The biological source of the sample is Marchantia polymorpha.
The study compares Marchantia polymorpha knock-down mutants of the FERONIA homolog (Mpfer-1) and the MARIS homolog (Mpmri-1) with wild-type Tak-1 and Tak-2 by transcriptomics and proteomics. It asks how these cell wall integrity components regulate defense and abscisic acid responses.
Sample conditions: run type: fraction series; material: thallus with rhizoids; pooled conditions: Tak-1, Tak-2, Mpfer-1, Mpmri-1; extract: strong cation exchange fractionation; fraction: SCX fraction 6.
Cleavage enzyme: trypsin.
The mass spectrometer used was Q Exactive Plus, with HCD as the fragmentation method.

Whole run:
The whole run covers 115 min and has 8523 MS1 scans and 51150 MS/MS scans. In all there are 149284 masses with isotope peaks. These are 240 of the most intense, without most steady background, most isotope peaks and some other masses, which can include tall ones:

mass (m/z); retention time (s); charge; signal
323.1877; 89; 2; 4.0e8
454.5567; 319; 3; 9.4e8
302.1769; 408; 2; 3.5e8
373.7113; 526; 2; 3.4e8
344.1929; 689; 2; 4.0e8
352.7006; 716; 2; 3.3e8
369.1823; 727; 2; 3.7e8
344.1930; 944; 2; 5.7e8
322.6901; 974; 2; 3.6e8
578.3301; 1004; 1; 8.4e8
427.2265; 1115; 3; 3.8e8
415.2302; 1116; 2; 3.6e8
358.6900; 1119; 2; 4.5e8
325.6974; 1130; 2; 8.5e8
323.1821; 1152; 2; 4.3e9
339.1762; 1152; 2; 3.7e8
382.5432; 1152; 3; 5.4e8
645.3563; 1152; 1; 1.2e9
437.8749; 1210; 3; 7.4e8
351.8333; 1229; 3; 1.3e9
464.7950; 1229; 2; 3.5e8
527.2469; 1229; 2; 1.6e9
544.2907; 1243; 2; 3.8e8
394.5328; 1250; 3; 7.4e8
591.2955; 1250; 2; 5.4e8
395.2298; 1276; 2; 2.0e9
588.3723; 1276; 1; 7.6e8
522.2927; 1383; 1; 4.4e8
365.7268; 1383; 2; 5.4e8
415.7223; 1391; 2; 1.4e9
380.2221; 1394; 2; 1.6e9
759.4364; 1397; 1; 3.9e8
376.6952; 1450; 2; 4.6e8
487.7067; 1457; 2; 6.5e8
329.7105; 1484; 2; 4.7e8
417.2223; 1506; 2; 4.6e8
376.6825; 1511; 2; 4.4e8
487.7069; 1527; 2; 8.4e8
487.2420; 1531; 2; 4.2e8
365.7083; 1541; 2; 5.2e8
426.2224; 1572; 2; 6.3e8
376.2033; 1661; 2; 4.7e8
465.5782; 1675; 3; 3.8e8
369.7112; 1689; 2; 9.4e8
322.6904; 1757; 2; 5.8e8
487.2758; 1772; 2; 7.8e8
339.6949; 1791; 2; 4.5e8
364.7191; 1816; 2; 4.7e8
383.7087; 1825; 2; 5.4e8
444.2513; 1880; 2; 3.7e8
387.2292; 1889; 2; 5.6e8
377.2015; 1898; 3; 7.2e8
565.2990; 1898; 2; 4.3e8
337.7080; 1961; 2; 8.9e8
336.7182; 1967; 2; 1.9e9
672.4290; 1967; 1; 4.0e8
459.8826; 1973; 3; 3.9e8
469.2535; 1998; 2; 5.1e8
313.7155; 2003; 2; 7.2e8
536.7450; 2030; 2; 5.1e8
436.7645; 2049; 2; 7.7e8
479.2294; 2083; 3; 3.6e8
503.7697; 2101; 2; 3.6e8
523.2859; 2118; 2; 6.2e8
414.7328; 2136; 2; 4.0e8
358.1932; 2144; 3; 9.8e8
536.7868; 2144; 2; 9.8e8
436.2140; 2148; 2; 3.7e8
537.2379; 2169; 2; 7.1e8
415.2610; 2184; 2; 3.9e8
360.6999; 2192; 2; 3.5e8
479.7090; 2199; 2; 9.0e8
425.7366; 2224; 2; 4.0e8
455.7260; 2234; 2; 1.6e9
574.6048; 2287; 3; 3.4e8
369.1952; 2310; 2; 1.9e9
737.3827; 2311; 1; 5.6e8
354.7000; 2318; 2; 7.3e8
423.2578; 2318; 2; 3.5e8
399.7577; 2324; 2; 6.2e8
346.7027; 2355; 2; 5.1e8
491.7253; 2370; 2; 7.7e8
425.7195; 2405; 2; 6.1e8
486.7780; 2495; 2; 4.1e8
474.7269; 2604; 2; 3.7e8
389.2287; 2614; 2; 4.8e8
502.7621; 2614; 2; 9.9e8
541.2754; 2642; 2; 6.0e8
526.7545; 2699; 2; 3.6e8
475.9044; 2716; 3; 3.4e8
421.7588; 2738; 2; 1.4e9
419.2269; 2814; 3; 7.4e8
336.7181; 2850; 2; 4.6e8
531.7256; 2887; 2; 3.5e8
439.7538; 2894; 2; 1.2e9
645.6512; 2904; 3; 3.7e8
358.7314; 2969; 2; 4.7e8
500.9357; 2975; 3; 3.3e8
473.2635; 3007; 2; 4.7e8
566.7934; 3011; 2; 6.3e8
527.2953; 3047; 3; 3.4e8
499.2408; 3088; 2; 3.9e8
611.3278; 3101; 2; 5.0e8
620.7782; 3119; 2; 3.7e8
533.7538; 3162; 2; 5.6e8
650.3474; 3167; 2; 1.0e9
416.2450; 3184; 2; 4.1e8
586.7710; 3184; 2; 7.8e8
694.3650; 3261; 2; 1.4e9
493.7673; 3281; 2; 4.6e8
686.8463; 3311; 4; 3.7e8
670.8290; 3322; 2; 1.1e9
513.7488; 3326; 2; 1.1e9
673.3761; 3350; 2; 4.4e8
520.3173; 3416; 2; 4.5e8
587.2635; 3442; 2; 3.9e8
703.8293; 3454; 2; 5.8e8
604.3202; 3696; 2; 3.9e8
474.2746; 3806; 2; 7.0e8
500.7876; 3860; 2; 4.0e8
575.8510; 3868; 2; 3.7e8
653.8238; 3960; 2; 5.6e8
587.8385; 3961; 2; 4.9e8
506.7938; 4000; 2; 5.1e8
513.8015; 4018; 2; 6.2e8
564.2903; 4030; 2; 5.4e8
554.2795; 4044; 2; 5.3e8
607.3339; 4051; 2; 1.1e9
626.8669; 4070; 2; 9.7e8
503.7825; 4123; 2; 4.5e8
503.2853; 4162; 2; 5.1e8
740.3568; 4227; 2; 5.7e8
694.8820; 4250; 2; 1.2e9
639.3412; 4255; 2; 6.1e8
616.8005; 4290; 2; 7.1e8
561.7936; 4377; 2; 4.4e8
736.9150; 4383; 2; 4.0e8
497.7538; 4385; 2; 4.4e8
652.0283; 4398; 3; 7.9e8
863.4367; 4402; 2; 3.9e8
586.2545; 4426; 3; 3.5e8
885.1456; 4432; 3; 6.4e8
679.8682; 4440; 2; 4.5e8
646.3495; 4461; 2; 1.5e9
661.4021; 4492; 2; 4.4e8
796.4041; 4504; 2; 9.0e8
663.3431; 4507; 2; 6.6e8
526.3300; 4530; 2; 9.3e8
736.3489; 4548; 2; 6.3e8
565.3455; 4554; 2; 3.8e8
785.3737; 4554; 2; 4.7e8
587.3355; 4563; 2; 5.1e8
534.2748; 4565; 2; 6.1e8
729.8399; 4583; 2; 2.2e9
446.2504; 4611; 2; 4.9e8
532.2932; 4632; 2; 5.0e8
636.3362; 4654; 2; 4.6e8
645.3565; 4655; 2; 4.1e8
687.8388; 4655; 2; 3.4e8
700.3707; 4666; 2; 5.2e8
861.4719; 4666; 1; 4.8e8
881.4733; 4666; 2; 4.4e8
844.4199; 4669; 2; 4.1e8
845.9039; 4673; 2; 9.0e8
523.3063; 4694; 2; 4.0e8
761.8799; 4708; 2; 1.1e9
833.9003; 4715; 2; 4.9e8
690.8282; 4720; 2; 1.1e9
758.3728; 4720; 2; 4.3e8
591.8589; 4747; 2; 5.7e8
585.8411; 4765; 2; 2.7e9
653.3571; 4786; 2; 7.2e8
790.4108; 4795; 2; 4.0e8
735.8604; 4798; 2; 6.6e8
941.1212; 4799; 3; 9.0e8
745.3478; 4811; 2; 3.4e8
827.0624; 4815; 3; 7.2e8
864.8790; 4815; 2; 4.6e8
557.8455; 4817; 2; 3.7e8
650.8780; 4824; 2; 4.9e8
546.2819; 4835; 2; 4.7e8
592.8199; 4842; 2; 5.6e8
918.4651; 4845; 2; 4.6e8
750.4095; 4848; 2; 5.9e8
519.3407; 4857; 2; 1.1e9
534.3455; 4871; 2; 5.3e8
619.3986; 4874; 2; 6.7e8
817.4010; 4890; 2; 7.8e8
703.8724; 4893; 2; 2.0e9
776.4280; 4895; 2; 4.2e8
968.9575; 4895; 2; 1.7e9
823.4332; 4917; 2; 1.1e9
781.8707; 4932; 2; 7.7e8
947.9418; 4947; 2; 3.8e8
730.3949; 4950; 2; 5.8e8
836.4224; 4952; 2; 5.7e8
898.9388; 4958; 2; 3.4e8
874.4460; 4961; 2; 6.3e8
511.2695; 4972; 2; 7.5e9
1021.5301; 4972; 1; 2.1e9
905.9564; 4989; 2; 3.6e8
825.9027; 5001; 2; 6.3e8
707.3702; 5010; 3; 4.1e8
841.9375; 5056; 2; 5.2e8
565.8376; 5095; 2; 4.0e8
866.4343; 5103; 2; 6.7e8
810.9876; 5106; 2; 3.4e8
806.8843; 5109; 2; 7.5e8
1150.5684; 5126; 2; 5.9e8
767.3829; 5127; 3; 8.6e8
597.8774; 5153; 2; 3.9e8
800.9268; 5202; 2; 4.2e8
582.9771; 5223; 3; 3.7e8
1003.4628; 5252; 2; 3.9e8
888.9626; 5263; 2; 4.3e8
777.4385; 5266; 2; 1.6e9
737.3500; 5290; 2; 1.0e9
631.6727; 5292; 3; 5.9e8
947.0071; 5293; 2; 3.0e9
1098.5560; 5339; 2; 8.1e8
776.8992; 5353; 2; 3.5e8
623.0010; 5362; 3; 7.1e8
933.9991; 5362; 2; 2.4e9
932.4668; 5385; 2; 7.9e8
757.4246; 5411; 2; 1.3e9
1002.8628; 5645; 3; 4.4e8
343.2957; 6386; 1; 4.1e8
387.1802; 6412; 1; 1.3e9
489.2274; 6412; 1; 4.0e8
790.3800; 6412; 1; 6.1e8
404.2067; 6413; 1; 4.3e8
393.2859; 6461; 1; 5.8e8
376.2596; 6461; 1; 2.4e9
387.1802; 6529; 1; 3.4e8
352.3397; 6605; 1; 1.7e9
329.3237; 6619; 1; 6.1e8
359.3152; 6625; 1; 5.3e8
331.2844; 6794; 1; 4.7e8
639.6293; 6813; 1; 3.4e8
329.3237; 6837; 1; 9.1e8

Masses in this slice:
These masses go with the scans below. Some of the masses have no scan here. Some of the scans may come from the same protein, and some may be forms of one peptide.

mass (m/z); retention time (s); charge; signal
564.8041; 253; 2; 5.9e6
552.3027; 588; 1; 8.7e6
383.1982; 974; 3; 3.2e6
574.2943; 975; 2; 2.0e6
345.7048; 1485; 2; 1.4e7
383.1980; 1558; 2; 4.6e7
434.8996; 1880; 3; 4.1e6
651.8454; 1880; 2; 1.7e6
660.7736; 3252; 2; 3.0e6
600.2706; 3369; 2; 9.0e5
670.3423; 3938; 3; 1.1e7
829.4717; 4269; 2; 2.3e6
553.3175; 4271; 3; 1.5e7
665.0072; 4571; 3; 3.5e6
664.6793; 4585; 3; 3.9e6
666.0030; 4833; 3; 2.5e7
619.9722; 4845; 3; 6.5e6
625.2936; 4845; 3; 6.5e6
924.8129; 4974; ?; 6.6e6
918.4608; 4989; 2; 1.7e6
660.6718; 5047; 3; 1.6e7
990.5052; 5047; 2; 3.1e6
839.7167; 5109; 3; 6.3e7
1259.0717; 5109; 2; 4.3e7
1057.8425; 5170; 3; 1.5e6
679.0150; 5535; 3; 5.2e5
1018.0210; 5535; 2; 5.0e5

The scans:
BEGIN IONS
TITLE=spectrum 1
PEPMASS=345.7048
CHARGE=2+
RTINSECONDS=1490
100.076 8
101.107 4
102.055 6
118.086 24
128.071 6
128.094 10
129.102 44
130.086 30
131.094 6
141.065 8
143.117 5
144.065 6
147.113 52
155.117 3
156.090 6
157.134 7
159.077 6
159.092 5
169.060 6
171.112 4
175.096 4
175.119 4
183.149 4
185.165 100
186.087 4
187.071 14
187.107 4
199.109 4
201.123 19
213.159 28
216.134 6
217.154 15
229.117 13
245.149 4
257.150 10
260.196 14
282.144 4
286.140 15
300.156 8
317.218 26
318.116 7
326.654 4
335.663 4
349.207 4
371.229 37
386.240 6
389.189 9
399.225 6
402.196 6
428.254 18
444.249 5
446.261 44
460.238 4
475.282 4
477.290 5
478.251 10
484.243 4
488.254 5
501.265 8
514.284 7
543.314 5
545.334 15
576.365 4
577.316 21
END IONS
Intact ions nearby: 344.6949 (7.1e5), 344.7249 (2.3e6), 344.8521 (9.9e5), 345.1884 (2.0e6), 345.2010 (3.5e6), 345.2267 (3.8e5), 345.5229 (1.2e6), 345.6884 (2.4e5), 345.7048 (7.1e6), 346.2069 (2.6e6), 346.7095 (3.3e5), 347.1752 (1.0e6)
Sequence: none found

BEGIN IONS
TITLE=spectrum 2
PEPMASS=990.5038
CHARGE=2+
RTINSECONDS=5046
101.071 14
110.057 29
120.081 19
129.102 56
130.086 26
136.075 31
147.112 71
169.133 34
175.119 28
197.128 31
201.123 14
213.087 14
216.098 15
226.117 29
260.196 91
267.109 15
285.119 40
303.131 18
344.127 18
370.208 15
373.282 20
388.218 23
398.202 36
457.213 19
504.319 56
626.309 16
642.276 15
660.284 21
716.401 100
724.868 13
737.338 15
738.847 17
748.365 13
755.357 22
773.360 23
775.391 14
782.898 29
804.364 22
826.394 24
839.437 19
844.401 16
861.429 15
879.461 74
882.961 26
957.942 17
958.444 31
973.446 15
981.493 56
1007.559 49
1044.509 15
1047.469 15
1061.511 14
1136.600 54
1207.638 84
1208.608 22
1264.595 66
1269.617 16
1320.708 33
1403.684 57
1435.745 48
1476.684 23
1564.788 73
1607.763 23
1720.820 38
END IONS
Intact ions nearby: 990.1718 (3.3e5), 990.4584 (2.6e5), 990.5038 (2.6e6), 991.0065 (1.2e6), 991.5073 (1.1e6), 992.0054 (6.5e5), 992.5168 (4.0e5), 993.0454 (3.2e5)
Sequence: GGTSIEDLAEKYPDMIIK (almost certain)
Assignments: 129.102 is y1-H2O | 130.086 is y1-NH3 | 136.075 is imm. Y | 147.112 is y1 | 201.123 is internal-SI | 213.087 is internal-PD | 216.098 is b3 | 260.196 is y2 | 285.119 is b4-H2O | 303.131 is b4 | 344.127 is internal-PDM | 373.282 is y3 | 398.202 is b5-H2O | 457.213 is internal-PDMI | 504.319 is y4 | 642.276 is b7-H2O | 660.284 is b7 | 716.401 is y6 | 738.847 is b14^2 | 755.357 is b8-H2O | 773.360 is b8 | 782.898 is y13^2 | 804.364 is b15^2 | 826.394 is b9-H2O | 839.437 is y14^2 | 844.401 is b9 | 879.461 is y7 | 882.961 is y15^2 | 973.446 is b10 | 981.493 is parent-H2O^2 | 1007.559 is y8 | 1136.600 is y9 | 1207.638 is y10 | 1264.595 is b12 | 1320.708 is y11 | 1435.745 is y12 | 1476.684 is b14 | 1564.788 is y13 | 1720.820 is b16

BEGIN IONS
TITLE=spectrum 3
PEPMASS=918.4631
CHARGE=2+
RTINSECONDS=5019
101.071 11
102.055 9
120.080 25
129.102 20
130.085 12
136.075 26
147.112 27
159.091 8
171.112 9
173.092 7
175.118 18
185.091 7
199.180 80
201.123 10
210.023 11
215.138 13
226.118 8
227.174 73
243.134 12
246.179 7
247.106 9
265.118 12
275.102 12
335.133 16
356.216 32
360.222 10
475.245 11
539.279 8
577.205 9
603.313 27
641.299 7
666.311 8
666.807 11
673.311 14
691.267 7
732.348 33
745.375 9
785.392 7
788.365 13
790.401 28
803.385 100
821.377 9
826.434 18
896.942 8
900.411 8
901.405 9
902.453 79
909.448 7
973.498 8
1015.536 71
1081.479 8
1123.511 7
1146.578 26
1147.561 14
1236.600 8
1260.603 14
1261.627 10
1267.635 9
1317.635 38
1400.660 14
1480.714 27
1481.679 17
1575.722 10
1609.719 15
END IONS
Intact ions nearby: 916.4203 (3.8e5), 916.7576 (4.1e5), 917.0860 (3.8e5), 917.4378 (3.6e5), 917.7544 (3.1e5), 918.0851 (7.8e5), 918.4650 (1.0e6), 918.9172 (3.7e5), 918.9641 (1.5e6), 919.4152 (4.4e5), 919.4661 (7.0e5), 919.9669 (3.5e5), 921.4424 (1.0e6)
Sequence: LLEYGNMLVAEQDNVK (almost certain)
Assignments: 101.071 is imm. Q | 102.055 is imm. E | 129.102 is y1-H2O | 130.085 is y1-NH3 | 136.075 is imm. Y | 147.112 is y1 | 171.112 is internal-VA | 199.180 is a2 | 215.138 is internal-LE-CO | 227.174 is b2 | 243.134 is internal-LE | 246.179 is y2 | 335.133 is internal-YGN | 356.216 is b3 | 360.222 is y3 | 475.245 is y4 | 603.313 is y5 | 673.311 is b6-NH3 | 732.348 is y6 | 803.385 is y7 | 821.377 is b7 | 902.453 is y8 | 909.448 is parent-H2O^2 | 1015.536 is y9 | 1146.578 is y10 | 1317.635 is y12 | 1480.714 is y13

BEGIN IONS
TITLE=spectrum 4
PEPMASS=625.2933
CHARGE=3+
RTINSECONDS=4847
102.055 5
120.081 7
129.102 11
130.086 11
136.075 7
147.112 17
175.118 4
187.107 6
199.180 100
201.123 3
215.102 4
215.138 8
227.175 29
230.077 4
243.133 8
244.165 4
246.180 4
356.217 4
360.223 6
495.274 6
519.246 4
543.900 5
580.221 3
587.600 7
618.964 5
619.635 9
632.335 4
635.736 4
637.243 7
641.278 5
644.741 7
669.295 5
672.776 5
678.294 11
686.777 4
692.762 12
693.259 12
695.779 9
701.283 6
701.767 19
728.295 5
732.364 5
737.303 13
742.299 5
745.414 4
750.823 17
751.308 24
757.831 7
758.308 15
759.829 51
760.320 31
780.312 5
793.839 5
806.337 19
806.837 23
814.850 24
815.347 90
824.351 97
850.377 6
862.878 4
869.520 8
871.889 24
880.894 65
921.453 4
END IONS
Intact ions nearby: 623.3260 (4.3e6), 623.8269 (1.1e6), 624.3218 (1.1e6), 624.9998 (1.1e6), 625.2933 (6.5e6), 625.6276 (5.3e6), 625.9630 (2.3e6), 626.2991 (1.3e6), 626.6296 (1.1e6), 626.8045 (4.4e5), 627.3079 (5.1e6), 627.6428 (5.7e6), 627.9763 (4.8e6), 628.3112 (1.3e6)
Sequence: no reliable match

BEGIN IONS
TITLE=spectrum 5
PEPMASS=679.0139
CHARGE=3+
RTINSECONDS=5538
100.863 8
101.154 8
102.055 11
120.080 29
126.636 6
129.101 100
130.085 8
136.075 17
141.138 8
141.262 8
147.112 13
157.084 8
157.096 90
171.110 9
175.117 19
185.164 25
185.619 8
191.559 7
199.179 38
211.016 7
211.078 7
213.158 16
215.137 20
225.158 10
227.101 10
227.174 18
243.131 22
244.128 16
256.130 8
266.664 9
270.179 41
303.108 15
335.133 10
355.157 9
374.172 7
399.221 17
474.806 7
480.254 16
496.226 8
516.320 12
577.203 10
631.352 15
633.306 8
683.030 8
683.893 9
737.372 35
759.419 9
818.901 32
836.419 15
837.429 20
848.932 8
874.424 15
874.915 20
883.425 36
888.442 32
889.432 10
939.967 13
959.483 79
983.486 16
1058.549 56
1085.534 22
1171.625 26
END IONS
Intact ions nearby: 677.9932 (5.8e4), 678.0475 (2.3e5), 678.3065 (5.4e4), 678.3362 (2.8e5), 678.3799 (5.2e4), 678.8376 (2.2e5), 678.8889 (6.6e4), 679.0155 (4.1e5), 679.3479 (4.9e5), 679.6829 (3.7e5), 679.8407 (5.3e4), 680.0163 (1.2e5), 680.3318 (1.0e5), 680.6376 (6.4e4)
Sequence: (+43.01)-LLEYGNMLVAEQDNVKR (highly likely)
Assignments: 102.055 is imm. E | 129.101 is a1 | 136.075 is imm. Y | 157.096 is b1 | 171.110 is internal-VA | 175.117 is y1 | 185.164 is internal-LV-CO | 213.158 is internal-LV | 215.137 is internal-LE-CO | 243.131 is internal-LE | 270.179 is b2 | 303.108 is internal-GNM | 335.133 is internal-YGN | 399.221 is b3 | 516.320 is y4 | 631.352 is y5 | 737.372 is y13^2 | 818.901 is y14^2 | 874.424 is y15-H2O^2 | 874.915 is y15-NH3^2 | 883.425 is y15^2 | 888.442 is y7 | 939.967 is y16^2 | 959.483 is y8 | 1058.549 is y9 | 1171.625 is y10

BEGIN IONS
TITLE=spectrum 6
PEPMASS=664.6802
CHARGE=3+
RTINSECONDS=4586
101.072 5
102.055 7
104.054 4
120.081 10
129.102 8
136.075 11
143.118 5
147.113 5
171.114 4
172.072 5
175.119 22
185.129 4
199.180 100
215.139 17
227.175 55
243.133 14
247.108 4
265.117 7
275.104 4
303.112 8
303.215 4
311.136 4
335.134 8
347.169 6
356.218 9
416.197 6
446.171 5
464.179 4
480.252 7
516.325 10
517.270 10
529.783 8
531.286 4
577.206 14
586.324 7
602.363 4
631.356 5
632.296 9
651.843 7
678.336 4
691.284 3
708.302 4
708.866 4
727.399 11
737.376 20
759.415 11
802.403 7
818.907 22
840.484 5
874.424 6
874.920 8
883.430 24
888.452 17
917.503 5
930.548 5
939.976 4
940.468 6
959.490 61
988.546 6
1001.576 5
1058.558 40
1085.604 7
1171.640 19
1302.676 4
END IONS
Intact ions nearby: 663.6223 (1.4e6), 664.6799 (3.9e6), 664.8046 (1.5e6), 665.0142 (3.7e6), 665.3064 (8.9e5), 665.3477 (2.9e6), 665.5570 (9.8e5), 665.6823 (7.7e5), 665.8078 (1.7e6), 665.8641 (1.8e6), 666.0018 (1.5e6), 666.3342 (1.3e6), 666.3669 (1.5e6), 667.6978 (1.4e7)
Relative to scan 5, the neutral mass is about 43.00 Da lighter. Shared peaks include that scan's y7, y8, y9, y10, y13^2, y14^2, y15^2 and y16^2. Shifted by that mass: that scan's b2 to 227.175, b3 to 356.218.
Sequence: LLEYGNMLVAEQDNVKR (almost certain)
Assignments: 101.072 is imm. Q | 102.055 is imm. E | 104.054 is imm. M | 136.075 is imm. Y | 143.118 is internal-VA-CO | 171.114 is internal-VA | 172.072 is internal-GN | 175.119 is y1 | 199.180 is a2 | 215.139 is internal-LE-CO | 227.175 is b2 | 243.133 is internal-LE | 303.112 is internal-GNM | 303.215 is y2 | 335.134 is internal-YGN | 356.218 is b3 | 416.197 is internal-GNML | 464.179 is internal-EYGN | 480.252 is y8^2 | 516.325 is y4 | 529.783 is y9^2 | 586.324 is y10^2 | 631.356 is y5 | 651.843 is y11^2 | 708.866 is y12^2 | 737.376 is y13^2 | 759.415 is y6 | 818.907 is y14^2 | 874.424 is y15-H2O^2 | 874.920 is y15-NH3^2 | 883.430 is y15^2 | 888.452 is y7 | 939.976 is y16^2 | 959.490 is y8 | 1058.558 is y9 | 1171.640 is y10 | 1302.676 is y11

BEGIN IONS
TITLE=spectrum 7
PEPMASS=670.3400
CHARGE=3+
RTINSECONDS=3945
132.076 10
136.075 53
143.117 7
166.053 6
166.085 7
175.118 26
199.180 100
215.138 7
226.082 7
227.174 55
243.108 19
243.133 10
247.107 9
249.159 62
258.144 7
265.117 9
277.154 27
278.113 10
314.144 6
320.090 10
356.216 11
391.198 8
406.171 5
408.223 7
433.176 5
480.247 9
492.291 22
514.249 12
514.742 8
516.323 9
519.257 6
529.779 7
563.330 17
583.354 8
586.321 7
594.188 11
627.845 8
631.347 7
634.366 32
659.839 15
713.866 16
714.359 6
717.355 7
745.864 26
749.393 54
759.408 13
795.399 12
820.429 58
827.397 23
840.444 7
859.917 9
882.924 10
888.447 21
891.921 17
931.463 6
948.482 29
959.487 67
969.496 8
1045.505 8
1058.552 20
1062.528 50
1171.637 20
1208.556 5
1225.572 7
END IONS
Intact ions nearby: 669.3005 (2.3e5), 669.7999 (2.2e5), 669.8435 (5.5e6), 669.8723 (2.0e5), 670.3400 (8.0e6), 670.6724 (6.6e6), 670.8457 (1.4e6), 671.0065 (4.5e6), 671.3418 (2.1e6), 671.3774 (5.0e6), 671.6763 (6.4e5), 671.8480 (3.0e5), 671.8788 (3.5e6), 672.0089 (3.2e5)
Against scan 6, the neutral mass is about 16.98 Da heavier. Recurring here: scan 6's y6, y7, y8, y8^2, y9, y9^2, y10 and y10^2. Shifted by that mass, divided by the ion's charge: scan 6's y12^2 to 717.355, y13^2 to 745.864, y14^2 to 827.397, y15^2 to 891.921.
Sequence: LLEYGN(+0.98)M(+15.99)LVAEQDNVKR (almost certain)
Assignments: 136.075 is imm. Y | 175.118 is y1 | 199.180 is a2 | 215.138 is internal-LE-CO | 227.174 is b2 | 243.133 is internal-LE | 320.090 is internal-GN(+0.98)M(+15.99) | 356.216 is b3 | 433.176 is internal-GN(+0.98)M(+15.99)L | 480.247 is y8^2 | 516.323 is y4 | 529.779 is y9^2 | 586.321 is y10^2 | 627.845 is y11-CH4SO^2 | 631.347 is y5 | 659.839 is y11^2 | 713.866 is y13-CH4SO^2 | 717.355 is y12^2 | 745.864 is y13^2 | 759.408 is y6 | 795.399 is y14-CH4SO^2 | 827.397 is y14^2 | 859.917 is y15-CH4SO^2 | 888.447 is y7 | 891.921 is y15^2 | 959.487 is y8 | 1058.552 is y9 | 1171.637 is y10

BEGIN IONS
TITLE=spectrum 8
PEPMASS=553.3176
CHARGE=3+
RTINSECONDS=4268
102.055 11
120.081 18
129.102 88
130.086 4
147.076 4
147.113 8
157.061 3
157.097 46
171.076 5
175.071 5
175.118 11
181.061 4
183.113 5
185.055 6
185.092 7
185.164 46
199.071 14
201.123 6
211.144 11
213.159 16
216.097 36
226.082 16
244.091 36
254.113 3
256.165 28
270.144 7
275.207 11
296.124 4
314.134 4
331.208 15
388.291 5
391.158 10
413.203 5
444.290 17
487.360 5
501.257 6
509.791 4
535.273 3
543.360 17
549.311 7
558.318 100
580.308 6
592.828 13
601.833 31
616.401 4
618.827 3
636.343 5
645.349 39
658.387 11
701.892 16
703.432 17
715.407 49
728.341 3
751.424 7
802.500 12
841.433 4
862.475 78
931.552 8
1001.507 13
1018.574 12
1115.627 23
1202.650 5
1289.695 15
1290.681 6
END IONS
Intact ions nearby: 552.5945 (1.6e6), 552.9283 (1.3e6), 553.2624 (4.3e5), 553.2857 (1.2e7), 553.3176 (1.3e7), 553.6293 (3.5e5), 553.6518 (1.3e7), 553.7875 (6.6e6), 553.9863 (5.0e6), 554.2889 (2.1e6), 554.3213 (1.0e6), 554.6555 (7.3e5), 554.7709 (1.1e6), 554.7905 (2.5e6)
Sequence: GVVISSPSEVSEVIKK (almost certain)
Assignments: 102.055 is imm. E | 129.102 is a2 | 130.086 is y1-NH3 | 147.076 is internal-SS-CO | 147.113 is y1 | 157.061 is internal-SS-H2O | 157.097 is b2 | 175.071 is internal-SS | 183.113 is internal-IS-H2O | 185.092 is internal-SP | 185.164 is internal-VI-CO | 201.123 is internal-IS | 213.159 is internal-VI | 256.165 is b3 | 275.207 is y2 | 296.124 is internal-PSE-H2O | 314.134 is internal-PSE | 388.291 is y3 | 413.203 is internal-PSEV | 487.360 is y4 | 509.791 is y9^2 | 549.311 is y10-H2O^2 | 558.318 is y10^2 | 592.828 is y11-H2O^2 | 601.833 is y11^2 | 616.401 is y5 | 636.343 is y12-H2O^2 | 645.349 is y12^2 | 701.892 is y13^2 | 703.432 is y6 | 751.424 is y14^2 | 802.500 is y7 | 1018.574 is y9 | 1115.627 is y10 | 1202.650 is y11 | 1289.695 is y12
Likely also present: NEFGDVIGVR, charge 2, m/z 553.29; its peaks: 175.118 is y1 | 244.091 is b2 | 331.208 is y3 | 391.158 is b3 | 444.290 is y4 | 543.360 is y5 | 658.387 is y6 | 715.407 is y7 | 862.475 is y8

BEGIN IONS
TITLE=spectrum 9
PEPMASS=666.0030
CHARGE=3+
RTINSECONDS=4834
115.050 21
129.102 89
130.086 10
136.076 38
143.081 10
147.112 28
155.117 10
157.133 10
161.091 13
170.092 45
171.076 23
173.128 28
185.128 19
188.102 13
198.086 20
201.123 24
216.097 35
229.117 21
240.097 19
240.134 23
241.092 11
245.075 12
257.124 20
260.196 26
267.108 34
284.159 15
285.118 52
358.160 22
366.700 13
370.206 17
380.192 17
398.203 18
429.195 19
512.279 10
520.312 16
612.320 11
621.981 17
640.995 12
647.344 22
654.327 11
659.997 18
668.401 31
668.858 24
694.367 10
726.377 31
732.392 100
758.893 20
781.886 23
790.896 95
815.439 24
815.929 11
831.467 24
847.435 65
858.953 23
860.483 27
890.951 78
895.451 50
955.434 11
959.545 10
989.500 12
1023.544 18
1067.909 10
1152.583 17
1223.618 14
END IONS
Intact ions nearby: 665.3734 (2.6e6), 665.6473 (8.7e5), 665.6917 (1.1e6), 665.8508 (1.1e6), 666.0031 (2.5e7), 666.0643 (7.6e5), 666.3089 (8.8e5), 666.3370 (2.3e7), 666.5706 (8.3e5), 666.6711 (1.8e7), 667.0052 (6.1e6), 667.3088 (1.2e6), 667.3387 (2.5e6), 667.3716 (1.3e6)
Relative to scan 2, the neutral mass is about 15.99 Da heavier. The peaks in common include that scan's b3, y1 and y2. Moved by the same mass: scan 2's y4 to 520.312, y6 to 732.392, y7 to 895.451, y8 to 1023.544, y9 to 1152.583.
Sequence: GGTSIEDLAEKYPDM(+15.99)IIK (almost certain)
Assignments: 115.050 is b2 | 129.102 is y1-H2O | 130.086 is y1-NH3 | 136.076 is imm. Y | 147.112 is y1 | 157.133 is internal-LA-CO | 173.128 is internal-SI-CO | 185.128 is internal-LA | 188.102 is a3 | 198.086 is b3-H2O | 201.123 is internal-SI | 216.097 is b3 | 229.117 is internal-DL | 245.075 is internal-ED | 260.196 is y2 | 285.118 is b4-H2O | 358.160 is internal-IED | 366.700 is y6^2 | 398.203 is b5-H2O | 429.195 is internal-EDLA | 512.279 is y8^2 | 520.312 is y4 | 612.320 is y10^2 | 659.997 is parent-H2O^3 | 668.858 is y11^2 | 726.377 is y12^2 | 732.392 is y6 | 758.893 is y13-CH4SO^2 | 781.886 is y13-H2O^2 | 790.896 is y13^2 | 815.439 is y14-CH4SO^2 | 847.435 is y14^2 | 858.953 is y15-CH4SO^2 | 890.951 is y15^2 | 895.451 is y7 | 955.434 is b10-H2O | 959.545 is y8-CH4SO | 1023.544 is y8 | 1152.583 is y9 | 1223.618 is y10

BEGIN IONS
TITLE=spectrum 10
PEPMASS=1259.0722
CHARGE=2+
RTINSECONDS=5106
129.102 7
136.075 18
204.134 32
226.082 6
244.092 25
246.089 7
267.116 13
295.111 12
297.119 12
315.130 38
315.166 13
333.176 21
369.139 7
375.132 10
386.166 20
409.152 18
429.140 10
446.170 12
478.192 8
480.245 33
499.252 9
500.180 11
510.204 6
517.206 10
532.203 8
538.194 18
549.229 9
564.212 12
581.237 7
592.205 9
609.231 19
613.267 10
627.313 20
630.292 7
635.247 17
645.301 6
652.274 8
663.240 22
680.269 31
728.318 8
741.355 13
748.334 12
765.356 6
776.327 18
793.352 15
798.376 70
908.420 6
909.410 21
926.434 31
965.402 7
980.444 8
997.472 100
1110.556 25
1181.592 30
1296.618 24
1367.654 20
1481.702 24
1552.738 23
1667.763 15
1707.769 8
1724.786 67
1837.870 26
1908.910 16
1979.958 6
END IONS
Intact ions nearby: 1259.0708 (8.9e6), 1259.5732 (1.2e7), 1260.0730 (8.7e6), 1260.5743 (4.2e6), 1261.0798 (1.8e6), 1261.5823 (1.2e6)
Sequence: YMNEAALGDANADAIAQGNFFEGK (almost certain)
Assignments: 129.102 is y1-H2O | 136.075 is imm. Y | 204.134 is y2 | 226.082 is internal-NE-H2O | 244.092 is internal-NE | 246.089 is internal-MN | 267.116 is a2 | 295.111 is b2 | 297.119 is internal-NEA-H2O | 315.130 is internal-NEA | 315.166 is y3-H2O | 333.176 is y3 | 375.132 is internal-MNE | 386.166 is internal-NEAA | 409.152 is b3 | 446.170 is internal-MNEA | 480.245 is y4 | 510.204 is a4 | 538.194 is b4 | 581.237 is a5 | 592.205 is b5-NH3 | 609.231 is b5 | 627.313 is y5 | 652.274 is a6 | 663.240 is b6-NH3 | 680.269 is b6 | 741.355 is y6 | 765.356 is a7 | 776.327 is b7-NH3 | 793.352 is b7 | 798.376 is y7 | 908.420 is y8-H2O | 909.410 is y8-NH3 | 926.434 is y8 | 965.402 is b9 | 980.444 is y9-NH3 | 997.472 is y9 | 1110.556 is y10 | 1181.592 is y11 | 1296.618 is y12 | 1367.654 is y13 | 1481.702 is y14 | 1552.738 is y15 | 1667.763 is y16 | 1707.769 is y17-NH3 | 1724.786 is y17 | 1837.870 is y18 | 1908.910 is y19 | 1979.958 is y20

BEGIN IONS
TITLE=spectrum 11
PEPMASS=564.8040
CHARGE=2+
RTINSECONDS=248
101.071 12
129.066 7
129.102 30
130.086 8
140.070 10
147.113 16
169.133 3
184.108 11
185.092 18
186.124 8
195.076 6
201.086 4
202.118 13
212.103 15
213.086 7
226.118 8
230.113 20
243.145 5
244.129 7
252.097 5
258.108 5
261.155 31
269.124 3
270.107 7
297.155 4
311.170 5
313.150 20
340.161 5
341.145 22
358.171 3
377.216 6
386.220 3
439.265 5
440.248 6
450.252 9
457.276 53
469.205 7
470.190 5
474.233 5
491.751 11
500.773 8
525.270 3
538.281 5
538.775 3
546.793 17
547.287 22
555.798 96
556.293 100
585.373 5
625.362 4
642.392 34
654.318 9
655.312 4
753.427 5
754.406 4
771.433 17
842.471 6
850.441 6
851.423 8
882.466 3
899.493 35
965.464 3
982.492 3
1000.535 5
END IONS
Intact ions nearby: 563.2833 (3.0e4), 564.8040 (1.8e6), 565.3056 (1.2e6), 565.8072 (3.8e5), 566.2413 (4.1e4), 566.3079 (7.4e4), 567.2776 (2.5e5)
Sequence: QTGAEGKPVNK (almost certain)
Assignments: 101.071 is a1 | 129.066 is internal-GA | 129.102 is y1-H2O | 130.086 is y1-NH3 | 147.113 is y1 | 186.124 is internal-GK | 201.086 is internal-AE | 202.118 is a2 | 212.103 is b2-H2O | 213.086 is b2-NH3 | 230.113 is b2 | 243.145 is y2-H2O | 244.129 is y2-NH3 | 258.108 is internal-GAE | 261.155 is y2 | 269.124 is b3-H2O | 270.107 is b3-NH3 | 311.170 is internal-PVN | 340.161 is b4-H2O | 341.145 is b4-NH3 | 358.171 is b4 | 377.216 is y7-H2O^2 | 386.220 is y7^2 | 439.265 is y4-H2O | 440.248 is y4-NH3 | 450.252 is y9^2 | 457.276 is y4 | 469.205 is b5-H2O | 470.190 is b5-NH3 | 491.751 is b10^2 | 500.773 is y10^2 | 555.798 is parent-H2O^2 | 556.293 is parent-NH3^2 | 585.373 is y5 | 625.362 is y6-NH3 | 642.392 is y6 | 654.318 is b7-H2O | 753.427 is y7-H2O | 754.406 is y7-NH3 | 771.433 is y7 | 842.471 is y8 | 850.441 is b9-H2O | 851.423 is b9-NH3 | 882.466 is y9-NH3 | 899.493 is y9 | 965.464 is b10-NH3 | 982.492 is b10 | 1000.535 is y10

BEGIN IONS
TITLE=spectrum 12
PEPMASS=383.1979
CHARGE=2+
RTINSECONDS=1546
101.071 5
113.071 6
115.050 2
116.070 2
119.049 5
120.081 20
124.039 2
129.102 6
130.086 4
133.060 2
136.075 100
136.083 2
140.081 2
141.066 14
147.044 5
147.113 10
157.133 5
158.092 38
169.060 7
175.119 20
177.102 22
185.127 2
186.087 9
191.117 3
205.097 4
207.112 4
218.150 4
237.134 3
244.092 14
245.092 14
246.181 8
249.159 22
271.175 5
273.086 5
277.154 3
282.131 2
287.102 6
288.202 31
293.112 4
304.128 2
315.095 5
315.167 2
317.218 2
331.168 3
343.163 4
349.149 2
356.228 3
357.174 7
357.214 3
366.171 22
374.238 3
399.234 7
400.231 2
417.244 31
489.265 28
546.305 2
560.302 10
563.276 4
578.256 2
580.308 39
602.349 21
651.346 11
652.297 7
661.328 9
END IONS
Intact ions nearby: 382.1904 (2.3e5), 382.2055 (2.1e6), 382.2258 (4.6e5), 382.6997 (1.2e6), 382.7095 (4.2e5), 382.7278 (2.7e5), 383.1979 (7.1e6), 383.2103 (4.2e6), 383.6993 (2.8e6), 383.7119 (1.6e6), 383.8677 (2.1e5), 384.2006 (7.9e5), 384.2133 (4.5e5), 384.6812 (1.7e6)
Sequence: not identified

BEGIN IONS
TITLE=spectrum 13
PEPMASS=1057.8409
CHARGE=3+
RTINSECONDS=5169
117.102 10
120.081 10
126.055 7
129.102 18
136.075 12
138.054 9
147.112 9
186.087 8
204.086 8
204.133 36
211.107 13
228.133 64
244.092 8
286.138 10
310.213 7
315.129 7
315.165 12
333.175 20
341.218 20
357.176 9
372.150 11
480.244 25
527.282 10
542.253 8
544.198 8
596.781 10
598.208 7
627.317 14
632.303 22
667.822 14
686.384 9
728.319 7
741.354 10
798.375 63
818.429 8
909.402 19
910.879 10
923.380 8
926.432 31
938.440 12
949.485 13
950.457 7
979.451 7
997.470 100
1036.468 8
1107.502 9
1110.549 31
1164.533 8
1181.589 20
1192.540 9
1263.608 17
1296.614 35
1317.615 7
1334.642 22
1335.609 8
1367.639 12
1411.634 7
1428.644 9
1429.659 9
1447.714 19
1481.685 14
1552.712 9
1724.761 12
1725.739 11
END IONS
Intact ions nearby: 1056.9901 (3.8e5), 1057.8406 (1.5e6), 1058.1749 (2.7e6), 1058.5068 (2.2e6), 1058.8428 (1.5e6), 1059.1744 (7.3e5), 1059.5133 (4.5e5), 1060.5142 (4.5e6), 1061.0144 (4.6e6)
Compared with scan 10, this peptide measures about 654.37 Da heavier. Recurring here: scan 10's y9, y10, y11, y12, y13, y14, y15 and y17. Shifted by that mass: that scan's b2 to 949.485 (b8 here), b4 to 1192.540 (b10 here), b5 to 1263.608 (b11 here), b6 to 1334.642 (b12 here), b7 to 1447.714 (b13 here).
Sequence: VQLADKYMNEAALGDANADAIAQGNFFEGK (almost certain)
Assignments: 120.081 is imm. F | 129.102 is y1-H2O | 136.075 is imm. Y | 147.112 is y1 | 186.087 is internal-AN | 204.133 is y2 | 211.107 is b2-NH3 | 228.133 is b2 | 244.092 is internal-NE | 286.138 is internal-LGD | 315.129 is internal-NEA | 315.165 is y3-H2O | 333.175 is y3 | 341.218 is b3 | 357.176 is internal-ALGD | 372.150 is internal-DANA | 480.244 is y4 | 527.282 is b5 | 596.781 is b10^2 | 627.317 is y5 | 632.303 is b11^2 | 667.822 is b12^2 | 741.354 is y6 | 798.375 is y7 | 818.429 is b7 | 909.402 is y8-NH3 | 926.432 is y8 | 938.440 is b18^2 | 949.485 is b8 | 979.451 is y9-H2O | 997.470 is y9 | 1110.549 is y10 | 1181.589 is y11 | 1192.540 is b10 | 1263.608 is b11 | 1296.614 is y12 | 1317.615 is b12-NH3 | 1334.642 is b12 | 1367.639 is y13 | 1411.634 is b27-NH3^2 | 1447.714 is b13 | 1481.685 is y14 | 1552.712 is y15 | 1724.761 is y17

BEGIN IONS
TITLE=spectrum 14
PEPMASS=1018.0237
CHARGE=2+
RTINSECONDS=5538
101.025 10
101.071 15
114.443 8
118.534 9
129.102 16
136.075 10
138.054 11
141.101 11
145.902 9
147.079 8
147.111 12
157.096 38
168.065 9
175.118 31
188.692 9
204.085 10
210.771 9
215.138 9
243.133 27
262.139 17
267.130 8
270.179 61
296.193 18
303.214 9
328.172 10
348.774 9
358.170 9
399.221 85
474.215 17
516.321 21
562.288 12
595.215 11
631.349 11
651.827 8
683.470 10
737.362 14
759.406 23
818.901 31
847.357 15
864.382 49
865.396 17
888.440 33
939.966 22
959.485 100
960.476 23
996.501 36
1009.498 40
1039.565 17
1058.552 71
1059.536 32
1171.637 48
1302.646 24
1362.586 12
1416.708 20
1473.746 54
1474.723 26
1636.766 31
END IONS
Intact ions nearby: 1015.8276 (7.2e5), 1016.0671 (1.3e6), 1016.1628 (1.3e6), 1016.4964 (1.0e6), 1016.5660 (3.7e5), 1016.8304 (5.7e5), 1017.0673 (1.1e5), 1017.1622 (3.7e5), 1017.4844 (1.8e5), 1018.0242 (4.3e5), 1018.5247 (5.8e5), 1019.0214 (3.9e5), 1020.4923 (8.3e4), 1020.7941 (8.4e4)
Same neutral mass as scan 5, in a different charge state and at about the same time. Recurring here: that scan's y4, y5, y7, y8, y9, y10, y14^2 and y16^2.
Sequence: (+43.01)-LLEYGNMLVAEQDNVKR (highly likely)
Assignments: 101.071 is imm. Q | 129.102 is a1 | 136.075 is imm. Y | 157.096 is b1 | 175.118 is y1 | 215.138 is internal-LE-CO | 243.133 is internal-LE | 270.179 is b2 | 303.214 is y2 | 399.221 is b3 | 516.321 is y4 | 562.288 is b4 | 631.349 is y5 | 759.406 is y6 | 818.901 is y14^2 | 847.357 is b7-NH3 | 864.382 is b7 | 888.440 is y7 | 939.966 is y16^2 | 959.485 is y8 | 1009.498 is parent-NH3^2 | 1058.552 is y9 | 1171.637 is y10 | 1416.708 is y12 | 1473.746 is y13

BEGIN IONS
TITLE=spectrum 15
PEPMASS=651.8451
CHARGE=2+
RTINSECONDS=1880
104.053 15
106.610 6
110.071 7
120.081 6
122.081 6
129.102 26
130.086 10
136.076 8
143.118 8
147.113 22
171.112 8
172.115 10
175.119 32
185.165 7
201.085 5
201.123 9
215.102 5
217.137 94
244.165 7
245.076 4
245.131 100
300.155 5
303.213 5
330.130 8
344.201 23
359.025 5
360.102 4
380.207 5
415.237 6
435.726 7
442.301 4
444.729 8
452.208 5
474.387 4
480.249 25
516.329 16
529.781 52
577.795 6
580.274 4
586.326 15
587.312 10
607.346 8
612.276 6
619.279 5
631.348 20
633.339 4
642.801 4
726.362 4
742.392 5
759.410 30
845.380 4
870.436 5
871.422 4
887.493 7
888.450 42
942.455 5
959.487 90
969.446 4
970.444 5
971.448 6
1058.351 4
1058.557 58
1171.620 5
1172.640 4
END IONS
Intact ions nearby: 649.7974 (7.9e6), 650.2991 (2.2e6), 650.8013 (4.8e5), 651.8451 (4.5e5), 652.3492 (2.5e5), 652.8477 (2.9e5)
Relative to scan 6, this peptide measures about 689.34 Da lighter. Shared peaks include that scan's y5, y6, y7, y8, y8^2, y9, y9^2 and y10^2.
Sequence: MLVAEQDNVKR (almost certain)
Assignments: 104.053 is imm. M | 143.118 is internal-VA-CO | 171.112 is internal-VA | 175.119 is y1 | 201.085 is internal-AE | 217.137 is a2 | 245.131 is b2 | 300.155 is internal-VAE | 303.213 is y2 | 344.201 is b3 | 380.207 is y6^2 | 415.237 is b4 | 435.726 is y7-H2O^2 | 444.729 is y7^2 | 480.249 is y8^2 | 516.329 is y4 | 529.781 is y9^2 | 586.326 is y10^2 | 631.348 is y5 | 759.410 is y6 | 870.436 is y7-H2O | 871.422 is y7-NH3 | 888.450 is y7 | 942.455 is y8-NH3 | 959.487 is y8 | 1058.557 is y9

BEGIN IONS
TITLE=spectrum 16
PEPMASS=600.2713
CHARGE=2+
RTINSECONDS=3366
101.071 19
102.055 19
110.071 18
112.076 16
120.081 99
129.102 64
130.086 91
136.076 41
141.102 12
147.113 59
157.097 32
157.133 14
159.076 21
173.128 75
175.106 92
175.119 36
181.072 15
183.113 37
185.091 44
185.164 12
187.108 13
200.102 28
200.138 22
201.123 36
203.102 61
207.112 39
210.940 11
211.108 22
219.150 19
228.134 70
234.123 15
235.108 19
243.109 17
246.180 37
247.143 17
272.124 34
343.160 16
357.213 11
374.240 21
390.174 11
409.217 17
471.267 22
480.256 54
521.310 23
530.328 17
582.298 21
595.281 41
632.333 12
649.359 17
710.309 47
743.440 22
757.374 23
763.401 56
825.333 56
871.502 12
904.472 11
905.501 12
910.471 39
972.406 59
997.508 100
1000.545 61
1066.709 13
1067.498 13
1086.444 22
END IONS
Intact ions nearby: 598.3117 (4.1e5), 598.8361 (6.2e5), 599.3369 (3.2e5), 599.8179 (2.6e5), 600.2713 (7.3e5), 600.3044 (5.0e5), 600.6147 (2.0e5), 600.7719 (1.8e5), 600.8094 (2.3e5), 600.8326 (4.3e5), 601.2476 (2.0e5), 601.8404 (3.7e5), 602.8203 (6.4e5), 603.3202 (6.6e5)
Sequence: LNFDDN(+0.98)AAYR (almost certain)
Assignments: 120.081 is imm. F | 136.076 is imm. Y | 175.119 is y1 | 200.138 is a2 | 211.108 is b2-NH3 | 228.134 is b2 | 409.217 is y3 | 480.256 is y4 | 595.281 is y5 | 710.309 is y6 | 825.333 is y7 | 972.406 is y8 | 1086.444 is y9

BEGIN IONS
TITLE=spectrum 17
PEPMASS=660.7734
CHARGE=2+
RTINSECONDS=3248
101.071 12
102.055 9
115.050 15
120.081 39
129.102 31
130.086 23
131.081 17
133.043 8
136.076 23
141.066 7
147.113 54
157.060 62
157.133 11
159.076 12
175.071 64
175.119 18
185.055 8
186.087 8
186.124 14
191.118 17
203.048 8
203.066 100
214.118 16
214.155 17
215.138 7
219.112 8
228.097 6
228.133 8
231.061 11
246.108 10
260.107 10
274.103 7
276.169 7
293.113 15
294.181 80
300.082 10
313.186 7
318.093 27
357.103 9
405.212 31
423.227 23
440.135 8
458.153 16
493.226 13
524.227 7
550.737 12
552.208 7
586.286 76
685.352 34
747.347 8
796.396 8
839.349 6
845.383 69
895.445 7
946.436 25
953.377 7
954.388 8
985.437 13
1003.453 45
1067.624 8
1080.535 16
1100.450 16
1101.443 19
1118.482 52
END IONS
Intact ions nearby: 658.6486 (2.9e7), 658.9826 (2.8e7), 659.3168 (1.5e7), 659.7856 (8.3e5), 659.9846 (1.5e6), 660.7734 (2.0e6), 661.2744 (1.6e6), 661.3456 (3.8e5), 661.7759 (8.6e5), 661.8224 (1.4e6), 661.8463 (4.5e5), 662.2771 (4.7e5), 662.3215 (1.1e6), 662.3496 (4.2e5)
Sequence: SDDGTC(+57.02)VYEFK (almost certain)
Assignments: 102.055 is imm. E | 120.081 is imm. F | 129.102 is y1-H2O | 130.086 is y1-NH3 | 131.081 is internal-GT-CO | 133.043 is imm. C(cam) | 136.076 is imm. Y | 141.066 is internal-GT-H2O | 147.113 is y1 | 159.076 is internal-GT | 175.071 is a2 | 185.055 is b2-H2O | 203.066 is b2 | 231.061 is internal-DD | 260.107 is internal-C(+57.02)V | 274.103 is internal-DGT | 276.169 is y2-H2O | 293.113 is internal-YE | 294.181 is y2 | 300.082 is b3-H2O | 318.093 is b3 | 357.103 is b4-H2O | 405.212 is y3-H2O | 423.227 is y3 | 458.153 is b5-H2O | 493.226 is y8-H2O^2 | 550.737 is y9-H2O^2 | 552.208 is internal-C(+57.02)VYE | 586.286 is y4 | 685.352 is y5 | 845.383 is y6 | 946.436 is y7 | 985.437 is y8-H2O | 1003.453 is y8 | 1101.443 is y9-NH3 | 1118.482 is y9

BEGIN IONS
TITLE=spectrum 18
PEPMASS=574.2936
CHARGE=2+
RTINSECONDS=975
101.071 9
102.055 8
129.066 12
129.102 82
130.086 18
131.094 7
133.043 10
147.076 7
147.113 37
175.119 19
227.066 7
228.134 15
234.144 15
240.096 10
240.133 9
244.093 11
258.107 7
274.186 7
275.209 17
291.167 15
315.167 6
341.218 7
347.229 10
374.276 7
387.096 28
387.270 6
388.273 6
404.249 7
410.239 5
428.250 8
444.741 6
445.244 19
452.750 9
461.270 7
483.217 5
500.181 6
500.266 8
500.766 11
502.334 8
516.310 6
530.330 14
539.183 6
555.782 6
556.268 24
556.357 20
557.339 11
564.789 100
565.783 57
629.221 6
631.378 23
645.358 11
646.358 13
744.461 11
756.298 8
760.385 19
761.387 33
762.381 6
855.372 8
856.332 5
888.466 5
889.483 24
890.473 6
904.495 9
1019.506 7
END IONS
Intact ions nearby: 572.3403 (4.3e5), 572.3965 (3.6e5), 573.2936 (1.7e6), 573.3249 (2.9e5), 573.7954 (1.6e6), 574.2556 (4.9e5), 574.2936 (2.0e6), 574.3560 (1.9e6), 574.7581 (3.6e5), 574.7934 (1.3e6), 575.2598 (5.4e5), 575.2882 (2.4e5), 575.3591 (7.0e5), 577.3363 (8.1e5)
Sequence: QDC(+57.02)IEQVKK (almost certain)
Assignments: 101.071 is a1 | 102.055 is imm. E | 129.102 is y1-H2O | 130.086 is y1-NH3 | 133.043 is imm. C(cam) | 147.113 is y1 | 227.066 is b2-NH3 | 244.093 is b2 | 275.209 is y2 | 374.276 is y3 | 387.096 is b3-NH3 | 452.750 is y7^2 | 500.181 is b4-NH3 | 502.334 is y4 | 565.783 is parent-NH3^2 | 629.221 is b5-NH3 | 631.378 is y5 | 744.461 is y6 | 756.298 is b6-H2O | 855.372 is b7-H2O | 904.495 is y7

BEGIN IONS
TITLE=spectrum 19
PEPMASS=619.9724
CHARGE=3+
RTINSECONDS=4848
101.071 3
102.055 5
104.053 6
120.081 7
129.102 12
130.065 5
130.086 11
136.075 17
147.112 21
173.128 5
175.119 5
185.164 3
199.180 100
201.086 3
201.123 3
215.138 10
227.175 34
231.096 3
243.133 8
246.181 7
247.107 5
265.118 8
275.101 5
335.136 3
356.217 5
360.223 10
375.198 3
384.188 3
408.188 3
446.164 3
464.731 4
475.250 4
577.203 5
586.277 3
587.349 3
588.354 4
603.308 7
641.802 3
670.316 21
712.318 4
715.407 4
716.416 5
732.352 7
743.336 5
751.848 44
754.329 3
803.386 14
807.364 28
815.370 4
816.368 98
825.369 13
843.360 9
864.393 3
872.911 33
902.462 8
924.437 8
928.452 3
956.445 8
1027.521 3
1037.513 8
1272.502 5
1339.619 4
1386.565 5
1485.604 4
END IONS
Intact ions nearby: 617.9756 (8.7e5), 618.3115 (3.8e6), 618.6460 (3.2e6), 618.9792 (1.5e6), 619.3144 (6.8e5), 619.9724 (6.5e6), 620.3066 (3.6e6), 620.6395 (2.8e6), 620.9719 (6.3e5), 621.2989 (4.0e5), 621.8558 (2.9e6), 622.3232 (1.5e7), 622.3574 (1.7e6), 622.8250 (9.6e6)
Sequence: not identified

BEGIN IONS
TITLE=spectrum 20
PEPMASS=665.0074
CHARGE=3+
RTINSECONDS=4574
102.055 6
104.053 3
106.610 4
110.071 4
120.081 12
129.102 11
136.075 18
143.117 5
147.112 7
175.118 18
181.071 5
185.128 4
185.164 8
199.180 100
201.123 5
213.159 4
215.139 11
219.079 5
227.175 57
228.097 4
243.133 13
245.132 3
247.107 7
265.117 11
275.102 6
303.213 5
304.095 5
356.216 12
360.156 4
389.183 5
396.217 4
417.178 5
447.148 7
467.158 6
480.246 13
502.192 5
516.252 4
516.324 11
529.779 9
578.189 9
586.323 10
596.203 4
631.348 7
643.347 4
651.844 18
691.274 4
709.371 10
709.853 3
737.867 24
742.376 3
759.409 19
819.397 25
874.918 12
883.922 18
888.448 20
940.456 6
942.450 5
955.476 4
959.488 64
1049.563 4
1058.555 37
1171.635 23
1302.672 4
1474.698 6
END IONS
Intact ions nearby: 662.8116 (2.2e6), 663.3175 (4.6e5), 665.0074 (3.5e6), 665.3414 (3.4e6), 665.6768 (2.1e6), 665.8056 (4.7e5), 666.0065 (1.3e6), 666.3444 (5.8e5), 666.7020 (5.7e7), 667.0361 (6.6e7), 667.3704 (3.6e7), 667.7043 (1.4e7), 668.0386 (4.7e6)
Against scan 6, this peptide measures about 0.98 Da heavier. Recurring here: that scan's y8, y8^2, y9, y9^2, y10, y10^2, y11 and y11^2. Moved by the same mass, divided by the ion's charge: that scan's y13^2 to 737.867, y14^2 to 819.397, y15^2 to 883.922, y16^2 to 940.456.
Sequence: LLEYGN(+0.98)MLVAEQDNVKR (almost certain)
Assignments: 102.055 is imm. E | 104.053 is imm. M | 136.075 is imm. Y | 175.118 is y1 | 185.164 is internal-LV-CO | 199.180 is a2 | 213.159 is internal-LV | 215.139 is internal-LE-CO | 227.175 is b2 | 243.133 is internal-LE | 245.132 is internal-ML | 303.213 is y2 | 304.095 is internal-GN(+0.98)M | 356.216 is b3 | 360.156 is internal-N(+0.98)ML | 417.178 is internal-GN(+0.98)ML | 467.158 is internal-YGN(+0.98)M | 480.246 is y8^2 | 516.324 is y4 | 529.779 is y9^2 | 586.323 is y10^2 | 631.348 is y5 | 651.844 is y11^2 | 737.867 is y13^2 | 742.376 is y6-NH3 | 759.409 is y6 | 819.397 is y14^2 | 874.918 is y15-H2O^2 | 883.922 is y15^2 | 888.448 is y7 | 940.456 is y16^2 | 942.450 is y8-NH3 | 959.488 is y8 | 1058.555 is y9 | 1171.635 is y10 | 1302.672 is y11

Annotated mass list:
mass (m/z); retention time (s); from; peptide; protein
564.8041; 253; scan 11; QTGAEGKPVNK; Succinate--CoA ligase [ADP-forming] subunit beta, mitochondrial (A0A176VDU7)
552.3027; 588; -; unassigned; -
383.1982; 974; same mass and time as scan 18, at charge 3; QDC(+57.02)IEQVKK; Succinate--CoA ligase [ADP-forming] subunit beta, mitochondrial (A0A176VDU7)
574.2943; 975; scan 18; QDC(+57.02)IEQVKK; Succinate--CoA ligase [ADP-forming] subunit beta, mitochondrial (A0A176VDU7)
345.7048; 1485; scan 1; unassigned; -
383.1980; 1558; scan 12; unassigned; -
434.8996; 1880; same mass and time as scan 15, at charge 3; MLVAEQDNVKR; Ribulose bisphosphate carboxylase/oxygenase activase, chloroplastic (A0A176WIP6)
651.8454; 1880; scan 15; MLVAEQDNVKR; Ribulose bisphosphate carboxylase/oxygenase activase, chloroplastic (A0A176WIP6)
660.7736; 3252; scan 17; SDDGTC(+57.02)VYEFK; Ribulose bisphosphate carboxylase/oxygenase activase, chloroplastic (A0A176WIP6)
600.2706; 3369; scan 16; LNFDDN(+0.98)AAYR; Succinate--CoA ligase [ADP-forming] subunit beta, mitochondrial (A0A176VDU7)
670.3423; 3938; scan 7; LLEYGN(+0.98)M(+15.99)LVAEQDNVKR; Ribulose bisphosphate carboxylase/oxygenase activase, chloroplastic (A0A176WIP6)
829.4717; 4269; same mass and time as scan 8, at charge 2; GVVISSPSEVSEVIKK; Succinate--CoA ligase [ADP-forming] subunit beta, mitochondrial (A0A176VDU7)
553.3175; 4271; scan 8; GVVISSPSEVSEVIKK; Succinate--CoA ligase [ADP-forming] subunit beta, mitochondrial (A0A176VDU7)
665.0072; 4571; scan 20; LLEYGN(+0.98)MLVAEQDNVKR; Ribulose bisphosphate carboxylase/oxygenase activase, chloroplastic (A0A176WIP6)
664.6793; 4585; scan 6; LLEYGNMLVAEQDNVKR; Ribulose bisphosphate carboxylase/oxygenase activase, chloroplastic (A0A176WIP6)
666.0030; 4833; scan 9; GGTSIEDLAEKYPDM(+15.99)IIK; Succinate--CoA ligase [ADP-forming] subunit beta, mitochondrial (A0A176VDU7)
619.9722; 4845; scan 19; unassigned; -
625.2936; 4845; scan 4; unassigned; -
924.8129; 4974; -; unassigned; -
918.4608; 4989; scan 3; LLEYGNMLVAEQDNVK; Ribulose bisphosphate carboxylase/oxygenase activase, chloroplastic (A0A176WIP6)
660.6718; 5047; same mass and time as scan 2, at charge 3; GGTSIEDLAEKYPDMIIK; Succinate--CoA ligase [ADP-forming] subunit beta, mitochondrial (A0A176VDU7)
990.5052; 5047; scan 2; GGTSIEDLAEKYPDMIIK; Succinate--CoA ligase [ADP-forming] subunit beta, mitochondrial (A0A176VDU7)
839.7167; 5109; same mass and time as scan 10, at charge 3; YMNEAALGDANADAIAQGNFFEGK; Ribulose bisphosphate carboxylase/oxygenase activase, chloroplastic (A0A176WIP6)
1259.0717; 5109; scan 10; YMNEAALGDANADAIAQGNFFEGK; Ribulose bisphosphate carboxylase/oxygenase activase, chloroplastic (A0A176WIP6)
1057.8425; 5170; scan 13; VQLADKYMNEAALGDANADAIAQGNFFEGK; Ribulose bisphosphate carboxylase/oxygenase activase, chloroplastic (A0A176WIP6)
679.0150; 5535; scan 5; (+43.01)-LLEYGNMLVAEQDNVKR; Ribulose bisphosphate carboxylase/oxygenase activase, chloroplastic (A0A176WIP6)
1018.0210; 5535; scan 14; (+43.01)-LLEYGNMLVAEQDNVKR; Ribulose bisphosphate carboxylase/oxygenase activase, chloroplastic (A0A176WIP6)

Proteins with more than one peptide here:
- Scans 2, 8, 9, 11, 16 and 18: 5 peptides of Succinate--CoA ligase [ADP-forming] subunit beta, mitochondrial (AXG93_1923s1180, A0A176VDU7). These scans cover residues 64-79, 135-145, 179-196, 225-233 and 266-275 of its 491 residues.
- Scans 3, 5, 6, 7, 10, 13, 14, 15, 17 and 20: 6 peptides of Ribulose bisphosphate carboxylase/oxygenase activase, chloroplastic (AXG93_3242s1460, A0A176WIP6). These scans cover residues 394-440 and 467-477 of its 479 residues.